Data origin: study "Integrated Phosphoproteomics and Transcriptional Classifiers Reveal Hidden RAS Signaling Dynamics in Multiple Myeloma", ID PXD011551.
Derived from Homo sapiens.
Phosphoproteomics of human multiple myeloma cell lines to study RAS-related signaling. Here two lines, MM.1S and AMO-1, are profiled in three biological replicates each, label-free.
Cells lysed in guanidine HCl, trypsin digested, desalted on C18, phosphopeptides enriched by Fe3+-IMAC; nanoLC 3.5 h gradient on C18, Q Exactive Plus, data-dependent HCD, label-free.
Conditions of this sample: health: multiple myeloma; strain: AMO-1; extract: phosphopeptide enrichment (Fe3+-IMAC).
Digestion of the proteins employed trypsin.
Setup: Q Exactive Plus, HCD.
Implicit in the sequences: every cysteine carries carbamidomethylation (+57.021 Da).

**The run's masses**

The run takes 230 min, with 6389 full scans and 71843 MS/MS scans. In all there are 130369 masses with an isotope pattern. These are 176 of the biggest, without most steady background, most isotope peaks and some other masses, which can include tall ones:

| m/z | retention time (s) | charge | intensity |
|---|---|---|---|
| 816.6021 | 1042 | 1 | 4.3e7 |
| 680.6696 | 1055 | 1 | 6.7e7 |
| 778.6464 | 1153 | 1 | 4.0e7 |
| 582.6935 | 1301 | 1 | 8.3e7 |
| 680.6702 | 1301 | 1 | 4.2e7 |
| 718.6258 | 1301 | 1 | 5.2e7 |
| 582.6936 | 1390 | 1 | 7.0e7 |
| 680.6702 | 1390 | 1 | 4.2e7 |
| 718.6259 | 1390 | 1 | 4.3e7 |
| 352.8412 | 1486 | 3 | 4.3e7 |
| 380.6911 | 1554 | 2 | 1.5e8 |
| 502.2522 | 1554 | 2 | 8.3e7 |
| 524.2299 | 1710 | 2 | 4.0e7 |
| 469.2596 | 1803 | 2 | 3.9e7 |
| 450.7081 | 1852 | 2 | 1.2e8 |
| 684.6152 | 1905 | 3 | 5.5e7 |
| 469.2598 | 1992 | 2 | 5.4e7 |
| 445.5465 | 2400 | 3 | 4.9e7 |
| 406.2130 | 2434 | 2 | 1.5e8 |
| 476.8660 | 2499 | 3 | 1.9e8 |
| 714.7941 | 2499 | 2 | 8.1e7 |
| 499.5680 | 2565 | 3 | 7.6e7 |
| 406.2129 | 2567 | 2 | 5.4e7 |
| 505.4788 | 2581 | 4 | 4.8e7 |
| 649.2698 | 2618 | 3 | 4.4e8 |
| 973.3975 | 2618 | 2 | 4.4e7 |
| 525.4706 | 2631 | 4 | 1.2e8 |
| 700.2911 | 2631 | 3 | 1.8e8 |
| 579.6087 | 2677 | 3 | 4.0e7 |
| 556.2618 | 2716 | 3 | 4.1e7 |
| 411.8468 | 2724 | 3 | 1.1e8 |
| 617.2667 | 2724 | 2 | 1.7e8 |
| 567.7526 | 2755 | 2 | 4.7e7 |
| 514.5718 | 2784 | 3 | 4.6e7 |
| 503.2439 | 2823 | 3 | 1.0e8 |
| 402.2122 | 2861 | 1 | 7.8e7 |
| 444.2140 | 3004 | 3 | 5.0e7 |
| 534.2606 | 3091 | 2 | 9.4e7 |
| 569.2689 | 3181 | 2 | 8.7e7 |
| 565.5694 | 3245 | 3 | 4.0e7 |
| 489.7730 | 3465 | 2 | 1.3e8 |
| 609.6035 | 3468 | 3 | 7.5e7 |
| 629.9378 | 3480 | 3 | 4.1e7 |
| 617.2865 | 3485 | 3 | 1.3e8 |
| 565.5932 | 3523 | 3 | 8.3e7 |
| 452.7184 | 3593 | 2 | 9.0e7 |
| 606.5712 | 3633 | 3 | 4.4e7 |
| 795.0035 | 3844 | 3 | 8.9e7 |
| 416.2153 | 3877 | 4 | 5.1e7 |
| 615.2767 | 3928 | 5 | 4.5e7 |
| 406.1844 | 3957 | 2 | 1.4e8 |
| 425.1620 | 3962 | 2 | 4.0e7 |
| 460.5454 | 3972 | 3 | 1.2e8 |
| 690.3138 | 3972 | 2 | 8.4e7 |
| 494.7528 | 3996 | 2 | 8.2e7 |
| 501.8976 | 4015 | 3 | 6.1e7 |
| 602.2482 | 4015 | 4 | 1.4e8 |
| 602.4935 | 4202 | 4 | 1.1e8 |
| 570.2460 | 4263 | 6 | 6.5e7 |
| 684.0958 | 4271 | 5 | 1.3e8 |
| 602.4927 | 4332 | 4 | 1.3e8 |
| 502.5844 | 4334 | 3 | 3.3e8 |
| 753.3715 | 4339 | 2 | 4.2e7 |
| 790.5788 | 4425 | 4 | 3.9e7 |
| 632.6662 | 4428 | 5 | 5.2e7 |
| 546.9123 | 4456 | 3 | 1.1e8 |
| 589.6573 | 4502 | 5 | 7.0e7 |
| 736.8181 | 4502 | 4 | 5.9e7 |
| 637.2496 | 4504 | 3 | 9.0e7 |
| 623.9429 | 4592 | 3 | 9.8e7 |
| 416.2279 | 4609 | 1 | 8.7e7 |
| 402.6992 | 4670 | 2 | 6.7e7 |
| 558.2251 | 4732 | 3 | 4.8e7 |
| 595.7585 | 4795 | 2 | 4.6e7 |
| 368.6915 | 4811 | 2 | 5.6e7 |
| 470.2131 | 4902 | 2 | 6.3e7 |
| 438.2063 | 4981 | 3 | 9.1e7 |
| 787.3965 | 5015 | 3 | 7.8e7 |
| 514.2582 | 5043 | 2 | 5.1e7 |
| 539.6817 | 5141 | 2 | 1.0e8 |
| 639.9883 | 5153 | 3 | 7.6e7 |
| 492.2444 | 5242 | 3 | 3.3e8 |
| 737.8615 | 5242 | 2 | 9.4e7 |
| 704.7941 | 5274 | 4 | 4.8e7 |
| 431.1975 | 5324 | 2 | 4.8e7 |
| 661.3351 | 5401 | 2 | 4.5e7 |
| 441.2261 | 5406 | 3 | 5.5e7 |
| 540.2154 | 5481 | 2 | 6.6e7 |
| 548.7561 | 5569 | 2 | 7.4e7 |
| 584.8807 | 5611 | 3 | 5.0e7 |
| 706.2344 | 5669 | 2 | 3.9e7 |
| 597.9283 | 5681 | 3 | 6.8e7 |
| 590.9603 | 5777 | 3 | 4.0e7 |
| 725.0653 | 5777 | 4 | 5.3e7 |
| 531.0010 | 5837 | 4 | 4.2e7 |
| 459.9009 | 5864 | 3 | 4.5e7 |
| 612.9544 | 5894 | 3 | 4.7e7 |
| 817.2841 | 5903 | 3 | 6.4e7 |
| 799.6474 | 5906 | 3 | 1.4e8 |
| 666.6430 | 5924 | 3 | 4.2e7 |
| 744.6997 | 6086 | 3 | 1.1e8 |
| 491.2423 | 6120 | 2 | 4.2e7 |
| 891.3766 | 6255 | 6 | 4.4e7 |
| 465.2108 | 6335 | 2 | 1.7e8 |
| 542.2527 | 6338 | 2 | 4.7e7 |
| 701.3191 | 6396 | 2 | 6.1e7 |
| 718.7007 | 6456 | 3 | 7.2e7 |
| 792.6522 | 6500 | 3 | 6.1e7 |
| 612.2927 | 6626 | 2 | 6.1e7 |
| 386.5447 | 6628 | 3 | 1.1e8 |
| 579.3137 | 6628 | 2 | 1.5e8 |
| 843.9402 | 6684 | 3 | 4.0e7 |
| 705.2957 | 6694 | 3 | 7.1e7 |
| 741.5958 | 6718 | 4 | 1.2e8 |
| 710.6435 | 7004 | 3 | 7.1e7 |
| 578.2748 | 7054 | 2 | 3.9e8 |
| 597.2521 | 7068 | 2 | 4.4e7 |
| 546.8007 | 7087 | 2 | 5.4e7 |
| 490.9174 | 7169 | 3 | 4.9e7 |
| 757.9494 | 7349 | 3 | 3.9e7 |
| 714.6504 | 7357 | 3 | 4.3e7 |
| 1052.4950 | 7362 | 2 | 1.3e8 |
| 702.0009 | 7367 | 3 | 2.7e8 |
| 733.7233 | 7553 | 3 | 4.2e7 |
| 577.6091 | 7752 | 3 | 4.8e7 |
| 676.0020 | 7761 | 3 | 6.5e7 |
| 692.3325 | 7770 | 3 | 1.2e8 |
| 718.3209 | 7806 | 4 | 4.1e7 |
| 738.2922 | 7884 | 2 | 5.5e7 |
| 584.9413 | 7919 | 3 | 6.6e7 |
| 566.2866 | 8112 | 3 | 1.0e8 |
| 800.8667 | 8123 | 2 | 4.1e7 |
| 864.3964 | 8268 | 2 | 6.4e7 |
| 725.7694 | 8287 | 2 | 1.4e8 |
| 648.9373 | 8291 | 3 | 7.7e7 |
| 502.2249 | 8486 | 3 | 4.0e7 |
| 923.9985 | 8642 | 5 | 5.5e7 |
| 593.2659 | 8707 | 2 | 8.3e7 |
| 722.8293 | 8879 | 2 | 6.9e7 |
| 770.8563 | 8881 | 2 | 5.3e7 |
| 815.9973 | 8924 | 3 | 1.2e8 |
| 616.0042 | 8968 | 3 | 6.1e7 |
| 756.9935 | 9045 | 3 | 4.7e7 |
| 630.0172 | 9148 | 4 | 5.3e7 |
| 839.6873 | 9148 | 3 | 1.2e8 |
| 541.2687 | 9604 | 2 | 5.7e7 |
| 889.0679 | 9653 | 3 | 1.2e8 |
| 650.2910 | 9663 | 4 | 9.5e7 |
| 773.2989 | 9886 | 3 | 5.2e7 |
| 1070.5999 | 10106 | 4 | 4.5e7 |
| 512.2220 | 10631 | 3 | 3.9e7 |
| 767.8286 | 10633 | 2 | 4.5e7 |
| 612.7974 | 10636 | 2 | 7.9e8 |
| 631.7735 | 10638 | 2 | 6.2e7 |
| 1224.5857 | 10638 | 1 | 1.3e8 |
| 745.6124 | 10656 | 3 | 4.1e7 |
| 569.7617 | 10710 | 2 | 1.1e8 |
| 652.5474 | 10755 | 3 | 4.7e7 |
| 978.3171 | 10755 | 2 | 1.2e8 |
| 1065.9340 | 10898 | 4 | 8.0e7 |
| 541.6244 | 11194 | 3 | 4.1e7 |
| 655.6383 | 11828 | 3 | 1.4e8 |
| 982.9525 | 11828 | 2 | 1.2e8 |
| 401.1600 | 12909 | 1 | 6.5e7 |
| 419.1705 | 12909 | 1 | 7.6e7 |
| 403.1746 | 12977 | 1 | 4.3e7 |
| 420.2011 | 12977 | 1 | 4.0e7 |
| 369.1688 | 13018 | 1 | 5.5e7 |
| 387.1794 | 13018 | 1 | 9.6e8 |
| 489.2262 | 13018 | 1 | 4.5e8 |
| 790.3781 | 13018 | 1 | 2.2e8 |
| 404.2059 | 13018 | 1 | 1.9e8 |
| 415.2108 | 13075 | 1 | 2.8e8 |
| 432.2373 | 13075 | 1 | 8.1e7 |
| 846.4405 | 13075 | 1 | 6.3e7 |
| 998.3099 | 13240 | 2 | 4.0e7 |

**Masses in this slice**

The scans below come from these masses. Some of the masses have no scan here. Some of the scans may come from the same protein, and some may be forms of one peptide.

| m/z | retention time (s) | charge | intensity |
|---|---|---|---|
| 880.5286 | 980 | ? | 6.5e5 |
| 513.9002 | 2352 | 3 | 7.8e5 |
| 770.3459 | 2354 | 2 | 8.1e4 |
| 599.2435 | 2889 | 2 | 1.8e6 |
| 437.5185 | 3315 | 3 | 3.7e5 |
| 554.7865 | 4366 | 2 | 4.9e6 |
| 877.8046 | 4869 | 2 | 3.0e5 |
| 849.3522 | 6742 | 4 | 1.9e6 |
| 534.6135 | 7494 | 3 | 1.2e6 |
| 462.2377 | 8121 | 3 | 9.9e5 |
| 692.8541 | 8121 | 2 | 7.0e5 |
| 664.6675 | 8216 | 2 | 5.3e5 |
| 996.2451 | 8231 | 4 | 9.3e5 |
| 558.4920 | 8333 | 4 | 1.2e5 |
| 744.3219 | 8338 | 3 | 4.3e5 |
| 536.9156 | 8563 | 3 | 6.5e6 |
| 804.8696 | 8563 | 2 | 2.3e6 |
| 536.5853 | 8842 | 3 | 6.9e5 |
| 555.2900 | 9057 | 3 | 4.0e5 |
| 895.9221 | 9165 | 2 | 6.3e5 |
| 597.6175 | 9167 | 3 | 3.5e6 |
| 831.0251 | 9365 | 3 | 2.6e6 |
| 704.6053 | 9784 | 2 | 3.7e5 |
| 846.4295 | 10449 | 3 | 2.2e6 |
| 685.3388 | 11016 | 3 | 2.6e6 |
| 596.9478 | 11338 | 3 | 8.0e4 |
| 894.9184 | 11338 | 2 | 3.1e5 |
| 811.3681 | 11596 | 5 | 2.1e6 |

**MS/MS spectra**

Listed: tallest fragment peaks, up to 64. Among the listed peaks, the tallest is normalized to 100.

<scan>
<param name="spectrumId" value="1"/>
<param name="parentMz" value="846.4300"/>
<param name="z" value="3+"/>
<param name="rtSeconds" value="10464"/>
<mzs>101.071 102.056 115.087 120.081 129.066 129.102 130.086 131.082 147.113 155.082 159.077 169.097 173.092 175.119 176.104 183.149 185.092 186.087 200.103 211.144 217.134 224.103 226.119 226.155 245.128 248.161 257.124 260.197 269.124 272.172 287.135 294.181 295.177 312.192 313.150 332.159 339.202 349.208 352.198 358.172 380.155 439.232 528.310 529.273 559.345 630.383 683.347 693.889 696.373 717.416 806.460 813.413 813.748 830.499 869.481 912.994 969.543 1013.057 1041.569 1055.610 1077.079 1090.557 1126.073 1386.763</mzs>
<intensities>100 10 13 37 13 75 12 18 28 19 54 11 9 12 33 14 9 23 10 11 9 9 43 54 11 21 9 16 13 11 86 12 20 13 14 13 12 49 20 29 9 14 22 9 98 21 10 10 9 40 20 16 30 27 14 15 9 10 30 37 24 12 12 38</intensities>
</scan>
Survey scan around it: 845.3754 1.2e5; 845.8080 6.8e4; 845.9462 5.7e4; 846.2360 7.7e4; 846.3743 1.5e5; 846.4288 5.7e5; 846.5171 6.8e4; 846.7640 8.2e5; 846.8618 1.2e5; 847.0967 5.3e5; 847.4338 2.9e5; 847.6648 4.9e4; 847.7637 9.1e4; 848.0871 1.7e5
Assignment: TGQAGSLSGS[Phospho]PKPFSPQLSAPITTK
Posterior probability: 95%
Assigned peaks:
  101.071 imm(Q)
  120.081 imm(F)
  129.066 internal AG
  129.102 y1-H2O
  130.086 y1-NH3
  131.082 a2
  147.113 y1
  159.077 b2
  169.097 internal AP
  183.149 internal PI-CO
  185.092 internal SP
  186.087 internal GQ
  200.103 internal QA
  211.144 internal PI
  217.134 internal PF-CO
  226.119 internal PQ
  226.155 internal PK
  245.128 internal PF
  248.161 y2
  257.124 internal GQA
  269.124 b3-H2O
  287.135 b3
  294.181 internal PIT-H2O
  312.192 internal PIT
  313.150 internal SPQ
  332.159 internal PFS
  339.202 internal PQL
  349.208 y3
  358.172 b4
  528.310 y10^2
  559.345 y5
  630.383 y6
  693.889 y13^2
  717.416 y7
  806.460 y15^2
  830.499 y8
  869.481 y17-H3PO4^2
  912.994 y18-H3PO4^2
  969.543 y19-H3PO4^2
  1013.057 y20-H3PO4^2
  1041.569 y21-H3PO4^2
  1055.610 y10
  1077.079 y22-H3PO4^2
  1090.557 y21^2
  1126.073 y22^2
  1386.763 y13

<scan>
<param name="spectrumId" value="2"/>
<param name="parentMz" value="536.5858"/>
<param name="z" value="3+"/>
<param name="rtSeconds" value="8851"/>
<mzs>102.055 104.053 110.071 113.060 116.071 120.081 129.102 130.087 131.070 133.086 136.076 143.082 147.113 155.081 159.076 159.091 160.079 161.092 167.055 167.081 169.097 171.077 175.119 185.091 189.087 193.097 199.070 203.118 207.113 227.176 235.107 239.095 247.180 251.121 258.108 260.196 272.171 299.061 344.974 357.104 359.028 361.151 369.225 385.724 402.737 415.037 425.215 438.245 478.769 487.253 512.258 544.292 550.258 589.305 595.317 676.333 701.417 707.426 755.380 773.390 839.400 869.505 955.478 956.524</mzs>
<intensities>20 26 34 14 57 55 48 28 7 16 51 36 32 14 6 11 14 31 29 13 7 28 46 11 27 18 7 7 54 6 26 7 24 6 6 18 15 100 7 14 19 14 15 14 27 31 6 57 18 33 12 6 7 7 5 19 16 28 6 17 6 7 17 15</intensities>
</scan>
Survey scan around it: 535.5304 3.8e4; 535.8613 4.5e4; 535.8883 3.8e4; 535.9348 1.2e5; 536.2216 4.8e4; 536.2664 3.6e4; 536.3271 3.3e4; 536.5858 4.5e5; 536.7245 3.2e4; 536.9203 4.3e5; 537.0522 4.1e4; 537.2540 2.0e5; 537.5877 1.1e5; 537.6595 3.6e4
Assignment: STS[Phospho]FMSVSPSKEIK
Posterior probability: 20%
Lower-ranked matches: LSGSDLGGHSS[Phospho]LLER (prob. 20%); LS[Phospho]GSDLGGHSSLLER (prob. 15%); LSGSDLGGHS[Phospho]SLLER (prob. 10%)
Assigned peaks (best match):
  102.055 imm(E)
  104.053 imm(M)
  120.081 imm(F)
  129.102 y1-H2O
  130.087 y1-NH3
  147.113 y1
  161.092 a2
  171.077 b2-H2O
  189.087 b2
  258.108 b3-H3PO4
  260.196 y2
  385.724 y7-H2O^2
  478.769 y9-H2O^2
  544.292 y10-H2O^2
  701.417 y6
  869.505 y8-H2O
  956.524 y9-H2O

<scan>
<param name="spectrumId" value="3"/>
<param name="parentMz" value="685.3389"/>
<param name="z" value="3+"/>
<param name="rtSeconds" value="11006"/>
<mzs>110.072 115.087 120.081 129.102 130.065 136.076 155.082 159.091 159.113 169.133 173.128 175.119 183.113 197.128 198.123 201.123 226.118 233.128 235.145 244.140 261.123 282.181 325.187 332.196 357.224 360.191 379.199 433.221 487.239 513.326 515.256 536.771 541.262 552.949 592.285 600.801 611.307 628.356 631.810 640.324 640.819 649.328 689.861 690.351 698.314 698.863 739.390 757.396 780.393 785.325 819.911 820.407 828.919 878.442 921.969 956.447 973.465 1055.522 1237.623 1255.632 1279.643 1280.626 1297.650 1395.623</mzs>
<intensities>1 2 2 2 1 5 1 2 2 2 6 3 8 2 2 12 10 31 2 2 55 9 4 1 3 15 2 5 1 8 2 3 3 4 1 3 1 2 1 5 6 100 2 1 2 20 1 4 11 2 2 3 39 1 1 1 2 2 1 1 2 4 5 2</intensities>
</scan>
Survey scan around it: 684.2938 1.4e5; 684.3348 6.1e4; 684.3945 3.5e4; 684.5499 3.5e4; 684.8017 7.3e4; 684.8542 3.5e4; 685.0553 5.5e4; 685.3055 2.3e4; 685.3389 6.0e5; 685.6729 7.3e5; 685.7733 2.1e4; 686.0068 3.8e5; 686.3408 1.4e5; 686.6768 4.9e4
Assignment: none found

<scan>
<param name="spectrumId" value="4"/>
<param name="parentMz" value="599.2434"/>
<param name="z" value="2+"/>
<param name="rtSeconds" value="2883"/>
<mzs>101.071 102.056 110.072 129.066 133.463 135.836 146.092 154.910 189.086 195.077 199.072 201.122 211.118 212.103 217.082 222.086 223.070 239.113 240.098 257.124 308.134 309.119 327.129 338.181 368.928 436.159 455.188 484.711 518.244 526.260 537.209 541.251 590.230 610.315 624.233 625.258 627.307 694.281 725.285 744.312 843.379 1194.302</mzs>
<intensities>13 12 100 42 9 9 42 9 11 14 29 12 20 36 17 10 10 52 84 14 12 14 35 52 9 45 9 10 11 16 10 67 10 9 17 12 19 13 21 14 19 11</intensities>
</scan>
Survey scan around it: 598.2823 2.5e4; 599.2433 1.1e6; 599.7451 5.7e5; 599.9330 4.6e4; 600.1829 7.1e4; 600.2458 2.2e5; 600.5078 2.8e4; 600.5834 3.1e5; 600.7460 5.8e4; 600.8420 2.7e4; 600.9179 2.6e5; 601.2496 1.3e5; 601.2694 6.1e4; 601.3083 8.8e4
Assignment: QQSETSTHS[Phospho]I
Posterior probability: 98%
Assigned peaks:
  101.071 a1
  102.056 imm(E)
  110.072 imm(H)
  189.086 internal TS
  199.072 internal SE-H2O
  201.122 y2-H3PO4
  217.082 internal SE
  239.113 b2-H2O
  240.098 b2-NH3
  257.124 b2
  327.129 b3-NH3
  338.181 y3-H3PO4
  436.159 y3
  455.188 b4-H2O
  484.711 b9-H3PO4^2
  526.260 y5-H3PO4
  537.209 y4
  624.233 y5
  627.307 y6-H3PO4
  725.285 y6
  744.312 b7-H2O
  843.379 y8-H3PO4

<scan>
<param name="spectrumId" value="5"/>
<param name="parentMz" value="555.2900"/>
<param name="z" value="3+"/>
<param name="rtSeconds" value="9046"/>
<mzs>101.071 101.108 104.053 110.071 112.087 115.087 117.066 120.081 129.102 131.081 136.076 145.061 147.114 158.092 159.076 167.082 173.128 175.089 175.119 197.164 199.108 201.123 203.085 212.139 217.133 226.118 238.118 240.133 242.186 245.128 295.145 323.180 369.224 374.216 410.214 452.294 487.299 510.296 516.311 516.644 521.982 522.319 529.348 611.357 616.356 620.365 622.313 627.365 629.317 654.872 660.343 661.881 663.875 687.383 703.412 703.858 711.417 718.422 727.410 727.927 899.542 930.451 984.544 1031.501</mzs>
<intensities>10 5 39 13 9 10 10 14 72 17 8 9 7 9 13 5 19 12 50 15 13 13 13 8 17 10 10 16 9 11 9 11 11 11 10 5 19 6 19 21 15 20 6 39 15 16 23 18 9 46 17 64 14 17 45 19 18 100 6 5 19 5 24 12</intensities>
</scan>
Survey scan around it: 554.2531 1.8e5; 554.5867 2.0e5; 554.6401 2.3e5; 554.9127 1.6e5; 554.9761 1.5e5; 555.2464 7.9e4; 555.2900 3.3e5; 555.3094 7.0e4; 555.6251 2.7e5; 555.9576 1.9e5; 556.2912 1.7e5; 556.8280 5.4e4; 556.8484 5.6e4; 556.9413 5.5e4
Assignment: GSLSPRS[Phospho]PVSSLQIR
Posterior probability: 95%
Assigned peaks:
  101.071 imm(Q)
  112.087 imm(R-NH3)
  117.066 a2
  145.061 b2
  158.092 y1-NH3
  175.119 y1
  240.133 b3-H2O
  529.348 y4
  611.357 y11-H3PO4^2
  654.872 y12-H3PO4^2
  660.343 y11^2
  703.412 y6
  703.858 y12^2
  711.417 y13-H3PO4^2
  899.542 y8

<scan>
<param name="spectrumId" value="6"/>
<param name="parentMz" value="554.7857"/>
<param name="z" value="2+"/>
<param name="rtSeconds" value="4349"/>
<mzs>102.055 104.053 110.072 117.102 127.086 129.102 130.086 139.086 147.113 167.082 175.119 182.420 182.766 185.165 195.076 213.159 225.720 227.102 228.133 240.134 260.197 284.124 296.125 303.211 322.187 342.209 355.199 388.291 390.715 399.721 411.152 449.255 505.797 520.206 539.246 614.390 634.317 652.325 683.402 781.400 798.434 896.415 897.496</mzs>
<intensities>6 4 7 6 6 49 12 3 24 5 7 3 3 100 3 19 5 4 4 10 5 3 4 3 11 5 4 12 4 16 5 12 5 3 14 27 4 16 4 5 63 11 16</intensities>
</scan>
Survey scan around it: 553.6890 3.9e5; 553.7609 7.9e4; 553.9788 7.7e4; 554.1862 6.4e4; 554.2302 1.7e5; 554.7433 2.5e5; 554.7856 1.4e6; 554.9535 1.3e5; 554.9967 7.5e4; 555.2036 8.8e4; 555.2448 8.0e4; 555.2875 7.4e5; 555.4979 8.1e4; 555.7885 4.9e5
Assignment: IVDS[Phospho]PEKLK
Posterior probability: 99%
Assigned peaks:
  102.055 imm(E)
  129.102 y1-H2O
  130.086 y1-NH3
  147.113 y1
  185.165 a2
  213.159 b2
  227.102 internal PE
  260.197 y2
  342.209 y6-H3PO4^2
  355.199 internal PEK
  388.291 y3
  399.721 y7-H3PO4^2
  449.255 y8-H3PO4^2
  505.797 precursor-H3PO4^2
  614.390 y5
  683.402 y6-H3PO4
  798.434 y7-H3PO4
  896.415 y7
  897.496 y8-H3PO4

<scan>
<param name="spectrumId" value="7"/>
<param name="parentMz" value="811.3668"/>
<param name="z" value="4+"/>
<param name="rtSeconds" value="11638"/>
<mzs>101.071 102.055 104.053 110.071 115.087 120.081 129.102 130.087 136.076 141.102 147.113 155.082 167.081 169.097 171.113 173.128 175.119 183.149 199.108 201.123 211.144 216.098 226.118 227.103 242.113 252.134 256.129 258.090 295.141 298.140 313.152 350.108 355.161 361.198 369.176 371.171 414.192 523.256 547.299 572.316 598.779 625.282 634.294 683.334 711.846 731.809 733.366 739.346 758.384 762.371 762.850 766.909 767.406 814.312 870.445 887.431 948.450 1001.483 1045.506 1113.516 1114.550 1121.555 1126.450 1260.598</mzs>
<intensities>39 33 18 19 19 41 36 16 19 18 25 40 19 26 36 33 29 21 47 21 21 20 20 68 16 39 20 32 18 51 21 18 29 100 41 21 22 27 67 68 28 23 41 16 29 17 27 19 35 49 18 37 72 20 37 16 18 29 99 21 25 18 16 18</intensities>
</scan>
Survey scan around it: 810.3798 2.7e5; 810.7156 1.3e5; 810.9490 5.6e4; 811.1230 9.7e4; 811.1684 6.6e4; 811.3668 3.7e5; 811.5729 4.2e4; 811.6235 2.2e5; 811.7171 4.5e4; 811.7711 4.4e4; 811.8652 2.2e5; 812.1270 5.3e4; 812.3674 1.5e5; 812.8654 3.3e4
Assignment: TPQPGS[Phospho]PSPN[Deamidated]TPCLPEAAVSQPGSAVASDWR
Posterior probability: 45%
Lower-ranked matches: TPQPGS[Phospho]PSPNTPCLPEAAVSQPGSAVASDWR via the M+1 peak (prob. 15%); TPQPGSPS[Phospho]PNTPCLPEAAVSQPGSAVASDWR via the M+1 peak (prob. 10%); TPQ[Deamidated]PGS[Phospho]PSPNTPCLPEAAVSQPGSAVASDWR (prob. 10%)
Assigned peaks (best match):
  101.071 imm(Q)
  102.055 imm(E)
  171.113 a2
  175.119 y1
  199.108 b2
  216.098 internal GSA
  242.113 internal PGS
  295.141 internal SQP-H2O
  298.140 internal PEA
  313.152 internal SQP
  361.198 y2
  369.176 internal PEAA
  523.256 y10^2
  634.294 y5
  733.366 y6
  814.312 b8-H2O
  948.450 y9
  1045.506 y10
  1260.598 y12

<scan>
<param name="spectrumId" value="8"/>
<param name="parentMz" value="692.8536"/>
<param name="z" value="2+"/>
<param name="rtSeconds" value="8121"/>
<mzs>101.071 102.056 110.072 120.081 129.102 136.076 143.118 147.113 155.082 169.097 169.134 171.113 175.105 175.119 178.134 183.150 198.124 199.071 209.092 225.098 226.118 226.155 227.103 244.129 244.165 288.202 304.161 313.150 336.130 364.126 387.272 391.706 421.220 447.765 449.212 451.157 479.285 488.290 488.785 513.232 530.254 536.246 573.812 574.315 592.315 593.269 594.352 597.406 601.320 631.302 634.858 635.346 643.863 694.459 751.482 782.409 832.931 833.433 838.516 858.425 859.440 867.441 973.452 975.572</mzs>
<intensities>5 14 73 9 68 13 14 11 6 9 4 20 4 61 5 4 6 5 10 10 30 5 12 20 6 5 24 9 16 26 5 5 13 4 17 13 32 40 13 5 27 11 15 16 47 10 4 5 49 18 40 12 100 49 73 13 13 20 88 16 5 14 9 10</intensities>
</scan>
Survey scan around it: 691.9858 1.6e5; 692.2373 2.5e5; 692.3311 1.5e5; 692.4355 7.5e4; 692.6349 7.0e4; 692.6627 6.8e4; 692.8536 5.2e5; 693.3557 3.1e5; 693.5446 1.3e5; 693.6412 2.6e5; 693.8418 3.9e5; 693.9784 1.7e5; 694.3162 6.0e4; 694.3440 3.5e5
Assignment: LS[Phospho]EHSGPPIVIR
Posterior probability: 99%
Assigned peaks:
  102.056 imm(E)
  110.072 imm(H)
  155.082 internal GP
  175.119 y1
  225.098 internal HS
  288.202 y2
  387.272 y3
  449.212 b4-H3PO4
  479.285 y9-H2O^2
  488.290 y9^2
  536.246 b5-H3PO4
  593.269 b6-H3PO4
  597.406 y5
  643.863 precursor-H3PO4^2
  694.459 y6
  751.482 y7
  838.516 y8
  975.572 y9

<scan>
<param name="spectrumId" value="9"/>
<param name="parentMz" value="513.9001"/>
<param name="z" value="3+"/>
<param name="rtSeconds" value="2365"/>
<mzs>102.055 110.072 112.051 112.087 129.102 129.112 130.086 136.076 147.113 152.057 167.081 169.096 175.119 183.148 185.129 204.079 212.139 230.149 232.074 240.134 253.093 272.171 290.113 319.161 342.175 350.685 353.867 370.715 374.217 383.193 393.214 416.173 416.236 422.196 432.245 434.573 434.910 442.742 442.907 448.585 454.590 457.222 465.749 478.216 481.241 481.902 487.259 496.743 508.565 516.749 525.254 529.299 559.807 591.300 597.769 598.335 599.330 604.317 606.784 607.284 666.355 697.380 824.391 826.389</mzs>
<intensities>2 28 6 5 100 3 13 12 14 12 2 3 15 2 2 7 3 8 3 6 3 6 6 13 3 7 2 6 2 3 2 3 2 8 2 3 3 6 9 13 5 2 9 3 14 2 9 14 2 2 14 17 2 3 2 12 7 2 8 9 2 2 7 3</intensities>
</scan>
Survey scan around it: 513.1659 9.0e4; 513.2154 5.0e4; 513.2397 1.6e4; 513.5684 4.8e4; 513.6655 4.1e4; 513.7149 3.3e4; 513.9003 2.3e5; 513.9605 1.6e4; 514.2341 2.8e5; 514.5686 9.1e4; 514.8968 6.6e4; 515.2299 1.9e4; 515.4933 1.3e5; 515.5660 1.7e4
Assignment: TKYGS[Phospho]QEHPIGDK
Posterior probability: 99%
Assigned peaks:
  102.055 imm(E)
  110.072 imm(H)
  129.102 y1-H2O
  130.086 y1-NH3
  136.076 imm(Y)
  147.113 y1
  212.139 b2-H2O
  230.149 b2
  319.161 y3
  383.193 internal PIGD
  393.214 b3
  432.245 y4
  481.241 precursor-H3PO4^3
  496.743 y9-H3PO4^2
  525.254 y10-H3PO4^2
  529.299 y5
  606.784 y11-H3PO4^2
  607.284 y11-H3PO4^2 13C
  666.355 y6

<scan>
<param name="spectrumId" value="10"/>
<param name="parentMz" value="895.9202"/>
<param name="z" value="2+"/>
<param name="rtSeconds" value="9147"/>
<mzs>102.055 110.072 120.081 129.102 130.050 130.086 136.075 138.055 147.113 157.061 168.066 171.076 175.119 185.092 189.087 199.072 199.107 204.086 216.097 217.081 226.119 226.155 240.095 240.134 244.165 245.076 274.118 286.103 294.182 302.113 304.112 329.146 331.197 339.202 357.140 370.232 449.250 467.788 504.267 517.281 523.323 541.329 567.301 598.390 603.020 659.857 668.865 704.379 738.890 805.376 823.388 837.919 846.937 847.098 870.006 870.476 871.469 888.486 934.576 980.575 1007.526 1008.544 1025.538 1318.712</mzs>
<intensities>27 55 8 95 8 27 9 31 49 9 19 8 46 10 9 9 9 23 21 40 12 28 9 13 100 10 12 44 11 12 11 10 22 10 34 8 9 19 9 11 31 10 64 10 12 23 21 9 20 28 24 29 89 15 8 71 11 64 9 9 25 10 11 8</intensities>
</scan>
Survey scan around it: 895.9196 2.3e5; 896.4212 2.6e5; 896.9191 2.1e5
Assignment: SESAPTLHPYS[Phospho]PLSPK
Posterior probability: 55%
Lower-ranked matches: SESAPT[Phospho]LHPYSPLSPK (prob. 25%); SES[Phospho]APTLHPYSPLSPK (prob. 20%)
Assigned peaks (best match):
  102.055 imm(E)
  110.072 imm(H)
  129.102 y1-H2O
  130.086 y1-NH3
  136.075 imm(Y)
  147.113 y1
  185.092 internal SP
  189.087 a2
  199.072 b2-H2O
  199.107 internal PT
  217.081 b2
  226.155 y2-H2O
  244.165 y2
  286.103 b3-H2O
  304.112 b3
  331.197 y3
  357.140 b4-H2O
  449.250 internal PTLH
  504.267 y9-H3PO4^2
  523.323 y5-H2O
  541.329 y5
  659.857 y12-H3PO4^2
  738.890 y14-H3PO4^2
  805.376 b8-H2O
  823.388 b8
  846.937 precursor-H3PO4^2
  870.476 y8-H3PO4
  1007.526 y9-H3PO4
  1318.712 y12-H3PO4

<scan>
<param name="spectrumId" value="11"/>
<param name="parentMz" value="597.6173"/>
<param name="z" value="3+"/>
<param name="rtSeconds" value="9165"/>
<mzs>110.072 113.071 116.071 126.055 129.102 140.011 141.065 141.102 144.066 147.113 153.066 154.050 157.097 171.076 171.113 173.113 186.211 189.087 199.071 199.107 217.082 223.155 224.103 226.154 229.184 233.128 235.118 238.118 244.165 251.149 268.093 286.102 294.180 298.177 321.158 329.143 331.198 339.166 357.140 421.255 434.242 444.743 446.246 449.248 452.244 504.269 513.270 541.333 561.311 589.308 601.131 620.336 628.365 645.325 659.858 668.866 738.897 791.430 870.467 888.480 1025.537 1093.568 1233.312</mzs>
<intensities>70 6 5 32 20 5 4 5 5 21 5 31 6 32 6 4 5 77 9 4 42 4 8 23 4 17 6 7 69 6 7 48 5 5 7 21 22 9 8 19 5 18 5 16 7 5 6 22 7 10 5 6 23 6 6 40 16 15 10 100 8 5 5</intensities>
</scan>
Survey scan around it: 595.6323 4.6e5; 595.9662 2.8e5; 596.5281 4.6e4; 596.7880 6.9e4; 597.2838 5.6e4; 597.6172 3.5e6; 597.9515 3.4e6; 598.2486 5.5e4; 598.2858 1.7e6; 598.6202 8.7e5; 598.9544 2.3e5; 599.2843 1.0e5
Assignment: SES[Phospho]APTLHPYSPLSPK
Posterior probability: 98%
Assigned peaks:
  110.072 imm(H)
  129.102 y1-H2O
  147.113 y1
  157.097 y3-H2O^2
  171.113 internal PT-CO
  189.087 a2
  199.071 b2-H2O
  199.107 internal PT
  217.082 b2
  223.155 internal LH-CO
  226.154 y2-H2O
  235.118 internal HP
  244.165 y2
  251.149 internal LH
  286.102 b3-H3PO4
  298.177 internal SPL
  331.198 y3
  357.140 b4-H3PO4
  444.743 y8^2
  449.248 internal PTLH
  504.269 y9-H2O^2
  513.270 y9^2
  541.333 y5
  620.336 y11^2
  628.365 y6
  645.325 internal PYSPLS
  659.858 y12-H2O^2
  668.866 y12^2
  738.897 y14-H3PO4^2
  791.430 y7
  870.467 y8-H2O
  888.480 y8
  1025.537 y9

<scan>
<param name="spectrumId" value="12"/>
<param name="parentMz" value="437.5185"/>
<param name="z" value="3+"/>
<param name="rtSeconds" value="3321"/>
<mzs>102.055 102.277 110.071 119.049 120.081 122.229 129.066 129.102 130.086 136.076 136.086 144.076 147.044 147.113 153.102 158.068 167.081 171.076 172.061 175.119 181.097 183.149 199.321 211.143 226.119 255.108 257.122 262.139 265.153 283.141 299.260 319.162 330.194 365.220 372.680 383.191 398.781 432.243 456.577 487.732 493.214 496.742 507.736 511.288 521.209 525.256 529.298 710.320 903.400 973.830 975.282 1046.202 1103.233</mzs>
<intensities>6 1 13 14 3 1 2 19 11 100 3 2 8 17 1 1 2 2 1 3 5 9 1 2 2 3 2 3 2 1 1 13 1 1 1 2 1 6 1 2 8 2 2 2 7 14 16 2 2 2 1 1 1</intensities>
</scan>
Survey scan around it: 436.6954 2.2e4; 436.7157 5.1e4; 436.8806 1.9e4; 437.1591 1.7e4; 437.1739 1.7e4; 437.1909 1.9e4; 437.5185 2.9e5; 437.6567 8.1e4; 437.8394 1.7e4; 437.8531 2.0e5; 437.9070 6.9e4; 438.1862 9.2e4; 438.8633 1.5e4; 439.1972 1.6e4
Relative to scan 9, this peptide measures about 229.14 Da lighter. Recurring here: scan 9's y1, y3, y4 and y5.
Assignment: YGS[Phospho]QEHPIGDK
Posterior probability: 99%
Assigned peaks:
  102.055 imm(E)
  110.071 imm(H)
  129.102 y1-H2O
  130.086 y1-NH3
  136.076 imm(Y)
  147.113 y1
  183.149 internal PI-CO
  211.143 internal PI
  262.139 y2
  265.153 y5^2
  319.162 y3
  383.191 internal PIGD
  432.243 y4
  496.742 y9-H3PO4^2
  511.288 y5-H2O
  525.256 y10-H3PO4^2
  529.298 y5

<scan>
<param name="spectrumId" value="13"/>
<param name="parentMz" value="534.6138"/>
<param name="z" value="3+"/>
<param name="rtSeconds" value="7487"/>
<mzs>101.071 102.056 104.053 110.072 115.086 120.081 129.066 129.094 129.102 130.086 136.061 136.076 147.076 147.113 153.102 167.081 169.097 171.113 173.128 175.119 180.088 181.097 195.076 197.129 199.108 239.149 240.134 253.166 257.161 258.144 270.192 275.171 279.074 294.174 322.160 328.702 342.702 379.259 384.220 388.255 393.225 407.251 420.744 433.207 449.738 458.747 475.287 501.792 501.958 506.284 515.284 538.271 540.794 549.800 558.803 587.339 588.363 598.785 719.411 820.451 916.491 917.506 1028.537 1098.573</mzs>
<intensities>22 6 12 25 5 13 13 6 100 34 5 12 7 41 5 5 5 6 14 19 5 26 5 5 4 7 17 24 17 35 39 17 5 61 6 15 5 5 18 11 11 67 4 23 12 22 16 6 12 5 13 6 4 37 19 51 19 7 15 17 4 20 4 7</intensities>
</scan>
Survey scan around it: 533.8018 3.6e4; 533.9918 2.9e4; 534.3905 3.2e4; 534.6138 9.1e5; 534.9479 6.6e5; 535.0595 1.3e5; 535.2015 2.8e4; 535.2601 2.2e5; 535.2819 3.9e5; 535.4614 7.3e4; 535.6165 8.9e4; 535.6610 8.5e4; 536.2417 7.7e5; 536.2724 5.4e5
Assignment: LRHPT[Phospho]PTMLSIQK
Posterior probability: 99%
Assigned peaks:
  101.071 imm(Q)
  104.053 imm(M)
  110.072 imm(H)
  129.102 y1-H2O
  130.086 y1-NH3
  147.113 y1
  171.113 internal PT-CO
  181.097 internal PT-H2O
  199.108 internal PT
  253.166 b2-NH3
  257.161 y2-H2O
  258.144 y2-NH3
  270.192 b2
  275.171 y2
  279.074 internal PT[Phospho]
  294.174 b5-H3PO4^2
  342.702 b6-H3PO4^2
  379.259 a3
  388.255 y3
  393.225 b7-H3PO4^2
  407.251 b3
  433.207 b7-H2O^2
  458.747 b8-H3PO4^2
  475.287 y4
  501.958 precursor-H3PO4^3
  515.284 b9-H3PO4^2
  558.803 b10-H3PO4^2
  587.339 b5-H3PO4
  598.785 b10-H2O^2
  719.411 y6
  820.451 y7
  917.506 y8

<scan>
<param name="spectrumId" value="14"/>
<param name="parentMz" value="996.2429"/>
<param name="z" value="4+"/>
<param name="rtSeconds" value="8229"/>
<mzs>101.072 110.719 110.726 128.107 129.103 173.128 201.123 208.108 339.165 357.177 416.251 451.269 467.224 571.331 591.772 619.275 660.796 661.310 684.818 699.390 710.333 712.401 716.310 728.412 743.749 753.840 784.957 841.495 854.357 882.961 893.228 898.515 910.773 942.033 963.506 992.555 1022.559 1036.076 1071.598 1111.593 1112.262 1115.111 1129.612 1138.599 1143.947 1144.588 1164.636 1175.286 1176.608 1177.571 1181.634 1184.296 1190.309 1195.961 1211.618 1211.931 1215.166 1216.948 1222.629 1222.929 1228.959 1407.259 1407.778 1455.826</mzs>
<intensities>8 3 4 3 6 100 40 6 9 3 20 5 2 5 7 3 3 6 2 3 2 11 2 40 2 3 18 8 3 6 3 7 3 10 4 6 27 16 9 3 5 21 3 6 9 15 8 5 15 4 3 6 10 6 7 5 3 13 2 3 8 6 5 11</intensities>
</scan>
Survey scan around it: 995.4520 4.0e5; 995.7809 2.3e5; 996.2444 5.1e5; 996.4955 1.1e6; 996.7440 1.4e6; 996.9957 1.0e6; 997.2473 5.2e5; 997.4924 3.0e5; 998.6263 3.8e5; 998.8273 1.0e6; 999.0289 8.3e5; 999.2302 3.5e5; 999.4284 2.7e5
Assignment: TVSS[Phospho]PPTS[Phospho]PRPGSAATVSASTSNIIPPRHQKPAGAPATK
Posterior probability: 40%
Lower-ranked matches: TVSS[Phospho]PPTSPRPGS[Phospho]AATVSASTSNIIPPRHQKPAGAPATK (prob. 15%); TVSSPPTS[Phospho]PRPGS[Phospho]AATVSASTSNIIPPRHQKPAGAPATK (prob. 10%); TVS[Phospho]SPPTS[Phospho]PRPGSAATVSASTSNIIPPRHQKPAGAPATK (prob. 5%)
Assigned peaks (best match):
  101.072 imm(Q)
  129.103 y1-H2O
  173.128 a2
  201.123 b2
  357.177 b4-H3PO4
  416.251 y4
  712.401 y8
  716.310 internal PPTS[Phospho]PR
  728.412 y14^2
  743.749 y22^3
  784.957 y15^2
  841.495 y16^2
  898.515 y17^2
  942.033 y18^2
  992.555 y19^2
  1022.559 y31^3
  1036.076 y20^2
  1071.598 y21^2
  1115.111 y22^2
  1164.636 y23^2
  1176.608 y35^3
  1215.166 y24^2
  1455.826 y14

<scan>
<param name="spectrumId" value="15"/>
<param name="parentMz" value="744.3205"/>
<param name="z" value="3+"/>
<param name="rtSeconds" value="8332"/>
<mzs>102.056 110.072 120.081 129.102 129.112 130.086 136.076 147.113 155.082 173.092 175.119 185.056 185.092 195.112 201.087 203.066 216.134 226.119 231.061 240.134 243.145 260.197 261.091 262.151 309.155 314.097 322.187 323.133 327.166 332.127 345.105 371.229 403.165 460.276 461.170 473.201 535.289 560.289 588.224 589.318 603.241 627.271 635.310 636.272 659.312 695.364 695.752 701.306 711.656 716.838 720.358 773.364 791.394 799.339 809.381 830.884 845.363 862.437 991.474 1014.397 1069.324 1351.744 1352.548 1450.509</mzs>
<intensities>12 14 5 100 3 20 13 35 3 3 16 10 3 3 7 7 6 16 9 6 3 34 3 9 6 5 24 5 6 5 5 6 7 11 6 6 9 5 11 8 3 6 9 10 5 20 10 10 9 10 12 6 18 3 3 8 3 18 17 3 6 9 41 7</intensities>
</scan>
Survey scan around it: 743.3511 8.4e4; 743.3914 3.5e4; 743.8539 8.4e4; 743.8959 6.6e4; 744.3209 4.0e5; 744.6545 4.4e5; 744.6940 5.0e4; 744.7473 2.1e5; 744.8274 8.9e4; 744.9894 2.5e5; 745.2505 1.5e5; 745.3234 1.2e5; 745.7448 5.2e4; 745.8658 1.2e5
Assignment: DDNKDIDS[Phospho]EKEAAMEAEIK
Posterior probability: 99%
Assigned peaks:
  102.056 imm(E)
  129.102 y1-H2O
  130.086 y1-NH3
  147.113 y1
  203.066 a2
  231.061 b2
  260.197 y2
  332.127 internal AME
  345.105 b3
  371.229 y3-H2O
  403.165 internal EAAM
  460.276 y4
  461.170 internal MEAE
  473.201 b4
  560.289 y10^2
  588.224 b5
  589.318 y5
  636.272 b11-H3PO4^2
  701.306 b6
  711.656 precursor-H3PO4^3
  716.838 y13-H3PO4^2
  720.358 y6
  791.394 y7
  830.884 y15-H3PO4^2
  862.437 y8
  991.474 y9
  1014.397 b9-H3PO4

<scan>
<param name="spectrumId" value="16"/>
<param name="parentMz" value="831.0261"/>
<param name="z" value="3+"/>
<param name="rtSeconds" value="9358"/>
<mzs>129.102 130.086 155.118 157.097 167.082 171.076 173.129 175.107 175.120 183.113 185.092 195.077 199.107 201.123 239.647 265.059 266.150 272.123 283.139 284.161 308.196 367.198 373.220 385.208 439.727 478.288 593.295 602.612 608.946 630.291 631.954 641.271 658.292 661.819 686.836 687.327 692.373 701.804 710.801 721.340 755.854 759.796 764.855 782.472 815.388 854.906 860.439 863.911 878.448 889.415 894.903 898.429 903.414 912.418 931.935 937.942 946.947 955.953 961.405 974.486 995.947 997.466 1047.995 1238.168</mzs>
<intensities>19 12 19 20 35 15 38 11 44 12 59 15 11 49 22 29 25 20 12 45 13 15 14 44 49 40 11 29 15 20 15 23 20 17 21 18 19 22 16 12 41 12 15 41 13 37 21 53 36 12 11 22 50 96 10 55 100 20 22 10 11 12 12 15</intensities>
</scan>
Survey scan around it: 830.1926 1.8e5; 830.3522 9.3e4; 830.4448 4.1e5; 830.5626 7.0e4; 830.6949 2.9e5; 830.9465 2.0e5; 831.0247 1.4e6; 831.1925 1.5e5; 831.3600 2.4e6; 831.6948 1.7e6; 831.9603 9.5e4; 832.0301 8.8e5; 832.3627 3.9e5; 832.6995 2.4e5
Assignment: LSTT[Phospho]PSPTSS[Phospho]LHEDGVEDFRR
Posterior probability: 30%
Lower-ranked matches: LST[Phospho]TPSPTSS[Phospho]LHEDGVEDFRR (prob. 30%); LSTT[Phospho]PSPTS[Phospho]SLHEDGVEDFRR (prob. 10%); LST[Phospho]TPSPTS[Phospho]SLHEDGVEDFRR (prob. 10%)
Assigned peaks (best match):
  173.129 a2
  175.120 y1
  183.113 b2-H2O
  201.123 b2
  239.647 y3^2
  272.123 internal DGV
  284.161 b3-H2O
  385.208 b4-H3PO4
  439.727 y7^2
  478.288 y3
  630.291 y10^2
  686.836 y11^2
  721.340 y12-H3PO4^2
  764.855 y13-H3PO4^2
  815.388 y14-H3PO4^2
  860.439 y7-H2O
  863.911 y15-H3PO4^2
  878.448 y7
  955.953 y17-H3PO4^2

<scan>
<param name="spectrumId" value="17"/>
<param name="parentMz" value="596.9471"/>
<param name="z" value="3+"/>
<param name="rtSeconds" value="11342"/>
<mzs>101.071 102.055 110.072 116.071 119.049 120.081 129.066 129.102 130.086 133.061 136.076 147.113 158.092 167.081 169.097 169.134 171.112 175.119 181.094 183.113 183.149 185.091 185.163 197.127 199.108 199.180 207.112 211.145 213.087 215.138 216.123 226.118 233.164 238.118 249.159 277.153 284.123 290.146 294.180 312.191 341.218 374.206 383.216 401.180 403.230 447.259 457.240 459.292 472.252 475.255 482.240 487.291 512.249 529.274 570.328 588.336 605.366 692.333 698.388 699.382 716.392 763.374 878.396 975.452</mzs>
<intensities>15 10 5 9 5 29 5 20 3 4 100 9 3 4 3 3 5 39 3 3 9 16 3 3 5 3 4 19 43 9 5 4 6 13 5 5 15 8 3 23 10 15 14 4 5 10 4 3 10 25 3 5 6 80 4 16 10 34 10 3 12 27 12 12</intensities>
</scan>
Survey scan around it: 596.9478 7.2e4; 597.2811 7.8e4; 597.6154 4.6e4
Assignment: TPLYLQPDAYGS[Phospho]LDR
Posterior probability: 99%
Assigned peaks:
  101.071 imm(Q)
  136.076 imm(Y)
  158.092 y1-NH3
  171.112 a2
  175.119 y1
  181.094 b2-H2O
  183.149 internal PL-CO
  185.091 internal PD-CO
  199.108 b2
  211.145 internal PL
  213.087 internal PD
  226.118 internal QP
  249.159 internal LY-CO
  277.153 internal LY
  284.123 internal PDA
  290.146 y2
  294.180 b3-H2O
  312.191 b3
  374.206 internal PLY
  403.230 y3
  447.259 a4
  457.240 b4-H2O
  472.252 y4-H3PO4
  475.255 b4
  487.291 internal PLYL
  529.274 y5-H3PO4
  570.328 b5-H2O
  588.336 b5
  692.333 y6-H3PO4
  698.388 b6-H2O
  716.392 b6
  763.374 y7-H3PO4
  878.396 y8-H3PO4
  975.452 y9-H3PO4

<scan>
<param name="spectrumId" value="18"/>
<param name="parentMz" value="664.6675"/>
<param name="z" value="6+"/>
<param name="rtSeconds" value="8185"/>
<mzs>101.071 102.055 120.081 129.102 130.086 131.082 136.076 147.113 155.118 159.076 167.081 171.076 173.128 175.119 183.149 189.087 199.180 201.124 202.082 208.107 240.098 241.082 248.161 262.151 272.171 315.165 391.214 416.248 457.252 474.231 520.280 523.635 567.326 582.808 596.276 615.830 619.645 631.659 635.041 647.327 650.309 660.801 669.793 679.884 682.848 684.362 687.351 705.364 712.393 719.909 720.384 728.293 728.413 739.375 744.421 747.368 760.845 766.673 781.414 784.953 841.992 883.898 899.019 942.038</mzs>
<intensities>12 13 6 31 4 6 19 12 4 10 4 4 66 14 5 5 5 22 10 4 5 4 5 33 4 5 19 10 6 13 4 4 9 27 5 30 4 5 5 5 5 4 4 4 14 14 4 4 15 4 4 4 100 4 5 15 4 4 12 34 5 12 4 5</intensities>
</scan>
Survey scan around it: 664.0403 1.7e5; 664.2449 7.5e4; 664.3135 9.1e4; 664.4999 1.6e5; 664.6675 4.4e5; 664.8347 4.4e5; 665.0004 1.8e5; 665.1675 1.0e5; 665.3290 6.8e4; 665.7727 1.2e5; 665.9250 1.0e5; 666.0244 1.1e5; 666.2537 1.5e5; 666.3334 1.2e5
Assignment: no confident match

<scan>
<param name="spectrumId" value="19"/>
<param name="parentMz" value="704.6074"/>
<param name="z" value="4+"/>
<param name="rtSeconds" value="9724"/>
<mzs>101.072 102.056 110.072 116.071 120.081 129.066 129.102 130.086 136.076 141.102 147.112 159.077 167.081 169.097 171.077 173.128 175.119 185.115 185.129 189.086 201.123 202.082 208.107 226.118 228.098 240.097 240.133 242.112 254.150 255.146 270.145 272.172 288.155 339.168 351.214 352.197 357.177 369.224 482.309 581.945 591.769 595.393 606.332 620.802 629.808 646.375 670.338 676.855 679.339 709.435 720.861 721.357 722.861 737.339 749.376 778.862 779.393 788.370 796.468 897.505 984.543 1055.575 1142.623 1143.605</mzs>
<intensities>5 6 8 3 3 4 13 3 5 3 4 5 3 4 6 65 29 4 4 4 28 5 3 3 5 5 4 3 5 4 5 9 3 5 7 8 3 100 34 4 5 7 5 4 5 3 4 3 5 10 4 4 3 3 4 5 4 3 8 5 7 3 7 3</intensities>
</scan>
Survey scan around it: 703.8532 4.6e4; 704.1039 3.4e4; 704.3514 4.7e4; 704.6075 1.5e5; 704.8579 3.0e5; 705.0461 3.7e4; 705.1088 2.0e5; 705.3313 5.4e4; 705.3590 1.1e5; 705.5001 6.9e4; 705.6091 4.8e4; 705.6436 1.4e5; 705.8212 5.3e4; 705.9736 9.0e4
Assignment: TVSSPPTS[Phospho]PRPGSAATVSASTSNIIPPR
Posterior probability: 60%
Lower-ranked matches: TVSSPPTSPRPGS[Phospho]AATVSASTSNIIPPR (prob. 20%); TVSS[Phospho]PPTSPRPGSAATVSASTSNIIPPR (prob. 10%)
Assigned peaks (best match):
  159.077 internal SA
  171.077 internal ST-H2O
  173.128 a2
  175.119 y1
  185.115 y3^2
  189.086 internal ST
  201.123 b2
  202.082 internal SN
  242.112 internal PGS
  255.146 y2-NH3
  270.145 b3-H2O
  272.172 y2
  288.155 b3
  351.214 y3-H2O
  352.197 y3-NH3
  357.177 b4-H2O
  369.224 y3
  482.309 y4
  595.393 y5
  670.338 b7
  679.339 y27^4
  709.435 y6
  737.339 b15^2
  778.862 b16-H2O^2
  796.468 y7
  897.505 y8
  984.543 y9
  1055.575 y10
  1142.623 y11

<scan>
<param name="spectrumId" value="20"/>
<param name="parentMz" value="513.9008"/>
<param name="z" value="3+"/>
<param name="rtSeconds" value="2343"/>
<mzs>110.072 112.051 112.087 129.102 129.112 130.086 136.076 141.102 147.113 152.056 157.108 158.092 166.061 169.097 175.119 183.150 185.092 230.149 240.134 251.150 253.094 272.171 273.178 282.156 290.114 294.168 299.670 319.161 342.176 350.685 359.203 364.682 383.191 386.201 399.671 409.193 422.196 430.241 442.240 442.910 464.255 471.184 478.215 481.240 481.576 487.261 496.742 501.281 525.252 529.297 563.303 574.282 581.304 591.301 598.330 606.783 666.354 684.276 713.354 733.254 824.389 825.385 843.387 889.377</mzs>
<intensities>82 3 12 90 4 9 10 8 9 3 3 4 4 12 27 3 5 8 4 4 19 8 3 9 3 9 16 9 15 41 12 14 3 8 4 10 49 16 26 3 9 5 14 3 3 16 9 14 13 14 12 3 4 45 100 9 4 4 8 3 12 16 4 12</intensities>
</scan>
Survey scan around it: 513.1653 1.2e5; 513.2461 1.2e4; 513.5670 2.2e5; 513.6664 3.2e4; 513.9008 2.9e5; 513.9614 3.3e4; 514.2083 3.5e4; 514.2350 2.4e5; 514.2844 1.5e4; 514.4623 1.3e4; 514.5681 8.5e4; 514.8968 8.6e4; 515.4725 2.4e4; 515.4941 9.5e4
Assignment: RHDS[Phospho]LHDPAAPSR via the M+1 peak
Posterior probability: 90%
Assigned peaks:
  110.072 imm(H)
  112.087 imm(R-NH3)
  129.112 a1
  141.102 internal PA-CO
  157.108 y1-H2O
  158.092 y1-NH3
  169.097 internal PA
  175.119 y1
  185.092 internal PS
  240.134 internal PAA
  251.150 internal LH
  253.094 internal HD
  294.168 b2
  299.670 y6^2
  342.176 y3-NH3
  359.203 y3
  364.682 b6-H3PO4^2
  409.193 b3
  422.196 b7-H3PO4^2
  430.241 y4
  471.184 b7^2
  478.215 b4-H3PO4
  501.281 y5
  574.282 y11-H3PO4^2
  581.304 y6-NH3
  591.301 b5-H3PO4
  598.330 y6
  713.354 y7
  843.387 b7-H3PO4

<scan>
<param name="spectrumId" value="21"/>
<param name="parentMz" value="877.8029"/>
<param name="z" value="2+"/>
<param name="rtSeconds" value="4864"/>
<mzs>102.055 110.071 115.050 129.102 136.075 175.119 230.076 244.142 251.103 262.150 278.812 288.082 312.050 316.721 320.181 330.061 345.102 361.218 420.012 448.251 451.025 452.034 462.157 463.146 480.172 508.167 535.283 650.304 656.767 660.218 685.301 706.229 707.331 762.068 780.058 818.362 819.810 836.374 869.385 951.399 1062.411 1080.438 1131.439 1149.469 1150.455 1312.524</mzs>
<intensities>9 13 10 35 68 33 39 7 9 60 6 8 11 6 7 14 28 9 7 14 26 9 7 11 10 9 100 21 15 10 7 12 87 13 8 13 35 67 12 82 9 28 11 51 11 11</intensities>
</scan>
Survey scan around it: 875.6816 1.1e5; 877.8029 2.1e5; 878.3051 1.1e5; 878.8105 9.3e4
Assignment: GGDDYS[Phospho]EDEGDSSVSR
Posterior probability: 99%
Assigned peaks:
  102.055 imm(E)
  115.050 b2
  136.075 imm(Y)
  175.119 y1
  230.076 b3
  244.142 y2-H2O
  262.150 y2
  288.082 internal GDD
  345.102 b4
  361.218 y3
  448.251 y4
  480.172 a5
  508.167 b5
  535.283 y5
  650.304 y6
  656.767 y12-H3PO4^2
  706.229 b7-H3PO4
  707.331 y7
  818.362 y8-H2O
  836.374 y8
  951.399 y9
  1080.438 y10
  1149.469 y11-H3PO4
  1312.524 y12-H3PO4

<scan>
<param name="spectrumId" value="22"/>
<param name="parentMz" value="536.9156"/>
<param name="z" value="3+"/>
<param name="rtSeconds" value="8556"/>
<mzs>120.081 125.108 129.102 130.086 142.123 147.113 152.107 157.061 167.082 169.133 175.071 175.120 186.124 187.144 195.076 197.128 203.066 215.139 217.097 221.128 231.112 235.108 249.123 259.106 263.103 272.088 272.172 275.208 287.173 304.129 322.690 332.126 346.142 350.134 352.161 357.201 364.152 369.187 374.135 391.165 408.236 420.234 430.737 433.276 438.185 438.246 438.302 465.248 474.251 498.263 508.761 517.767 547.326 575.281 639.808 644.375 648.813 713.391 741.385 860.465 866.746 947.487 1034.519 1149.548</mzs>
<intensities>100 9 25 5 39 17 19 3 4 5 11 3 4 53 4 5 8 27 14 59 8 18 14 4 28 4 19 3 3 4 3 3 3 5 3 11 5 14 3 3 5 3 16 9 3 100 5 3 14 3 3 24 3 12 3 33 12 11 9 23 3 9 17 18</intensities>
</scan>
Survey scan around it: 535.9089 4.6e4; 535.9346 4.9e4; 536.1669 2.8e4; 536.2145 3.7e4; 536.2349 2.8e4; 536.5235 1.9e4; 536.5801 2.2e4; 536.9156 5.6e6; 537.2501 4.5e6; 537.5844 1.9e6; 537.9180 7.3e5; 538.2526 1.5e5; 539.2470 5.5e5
Assignment: LTFDSSFS[Phospho]PNTGKK
Posterior probability: 99%
Assigned peaks:
  120.081 imm(F)
  129.102 y1-H2O
  130.086 y1-NH3
  147.113 y1
  157.061 internal SS-H2O
  175.071 internal SS
  186.124 internal GK
  187.144 a2
  197.128 b2-H2O
  203.066 internal DS
  215.139 b2
  217.097 internal SF-H2O
  221.128 internal TF-CO
  231.112 internal TF-H2O
  235.108 internal SF
  249.123 internal TF
  263.103 internal FD
  275.208 y2
  287.173 internal TGK
  322.690 y6^2
  332.126 internal FDS-H2O
  346.142 internal TFD-H2O
  350.134 internal FDS
  357.201 y7-H3PO4^2
  364.152 internal TFD
  430.737 y8-H3PO4^2
  433.276 y4
  474.251 y9-H3PO4^2
  517.767 y10-H3PO4^2
  575.281 y11-H3PO4^2
  644.375 y6
  648.813 y12-H3PO4^2
  713.391 y7-H3PO4
  860.465 y8-H3PO4
  947.487 y9-H3PO4
  1034.519 y10-H3PO4
  1149.548 y11-H3PO4

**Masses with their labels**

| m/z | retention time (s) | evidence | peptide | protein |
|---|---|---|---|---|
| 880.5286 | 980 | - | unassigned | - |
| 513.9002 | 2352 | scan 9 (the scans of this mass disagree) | TKYGS[Phospho]QEHPIGDK | RASA3 |
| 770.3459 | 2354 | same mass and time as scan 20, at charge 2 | RHDS[Phospho]LHDPAAPSR via the M+1 peak | ANKS1A |
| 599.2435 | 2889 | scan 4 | QQSETSTHS[Phospho]I | RASA3 |
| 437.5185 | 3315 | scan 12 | YGS[Phospho]QEHPIGDK | RASA3 |
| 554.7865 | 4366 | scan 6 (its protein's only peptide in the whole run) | IVDS[Phospho]PEKLK | NUF2 (rests on one peptide) |
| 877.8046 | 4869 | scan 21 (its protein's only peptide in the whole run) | GGDDYS[Phospho]EDEGDSSVSR | HAUS7 (rests on one peptide) |
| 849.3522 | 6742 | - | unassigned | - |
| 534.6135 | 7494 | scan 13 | LRHPT[Phospho]PTMLSIQK | TCERG1 |
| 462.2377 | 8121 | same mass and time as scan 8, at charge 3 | LS[Phospho]EHSGPPIVIR | C15orf39 |
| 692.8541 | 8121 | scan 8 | LS[Phospho]EHSGPPIVIR | C15orf39 |
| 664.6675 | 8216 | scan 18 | unassigned | - |
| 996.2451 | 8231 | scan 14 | TVSS[Phospho]PPTS[Phospho]PRPGSAATVSASTSNIIPPRHQKPAGAPATK (only a guess) | SRP72, if the peptide is right |
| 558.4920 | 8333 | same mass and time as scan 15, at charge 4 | DDNKDIDS[Phospho]EKEAAMEAEIK | TCERG1 |
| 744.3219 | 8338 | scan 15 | DDNKDIDS[Phospho]EKEAAMEAEIK | TCERG1 |
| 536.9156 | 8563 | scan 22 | LTFDSSFS[Phospho]PNTGKK | VDAC1 |
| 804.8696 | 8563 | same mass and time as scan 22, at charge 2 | LTFDSSFS[Phospho]PNTGKK | VDAC1 |
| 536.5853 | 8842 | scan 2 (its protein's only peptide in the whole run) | STS[Phospho]FMSVSPSKEIK (only a guess) | DEPTOR, if the peptide is right (rests on one peptide) |
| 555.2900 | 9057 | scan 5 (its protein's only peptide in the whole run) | GSLSPRS[Phospho]PVSSLQIR | MLLT10 (rests on one peptide) |
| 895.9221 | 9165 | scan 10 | SESAPTLHPYS[Phospho]PLSPK (site uncertain) | PPP1R13L |
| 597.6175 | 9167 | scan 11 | SES[Phospho]APTLHPYSPLSPK | PPP1R13L |
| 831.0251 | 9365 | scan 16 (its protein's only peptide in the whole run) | LSTT[Phospho]PSPTSS[Phospho]LHEDGVEDFRR (only a guess) | TOX4, if the peptide is right (rests on one peptide) |
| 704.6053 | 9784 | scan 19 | TVSSPPTS[Phospho]PRPGSAATVSASTSNIIPPR (site uncertain) | SRP72 |
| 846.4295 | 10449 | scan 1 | TGQAGSLSGS[Phospho]PKPFSPQLSAPITTK | ZMYND8 |
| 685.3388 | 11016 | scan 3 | unassigned | - |
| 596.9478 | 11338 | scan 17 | TPLYLQPDAYGS[Phospho]LDR | PPP1R13L |
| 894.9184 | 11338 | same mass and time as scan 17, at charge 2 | TPLYLQPDAYGS[Phospho]LDR | PPP1R13L |
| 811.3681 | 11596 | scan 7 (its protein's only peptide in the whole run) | TPQPGS[Phospho]PSPN[Deamidated]TPCLPEAAVSQPGSAVASDWR (modification uncertain) | TELO2 (rests on one peptide) |

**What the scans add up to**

- Scans 4, 9 and 12: 3 peptides of Ras GTPase-activating protein 3 (RASA3, Q14644). These scans cover residues 805-817 and 825-834 of its 834 residues.
- Scans 10, 11 and 17: 2 peptides of RelA-associated inhibitor (PPP1R13L, Q8WUF5). These scans cover residues 100-115 and 123-137 of its 828 residues.
- Scans 13 and 15: 2 peptides of Transcription elongation regulator 1 (TCERG1, O14776). These scans cover residues 587-599 and 631-649 of its 1098 residues.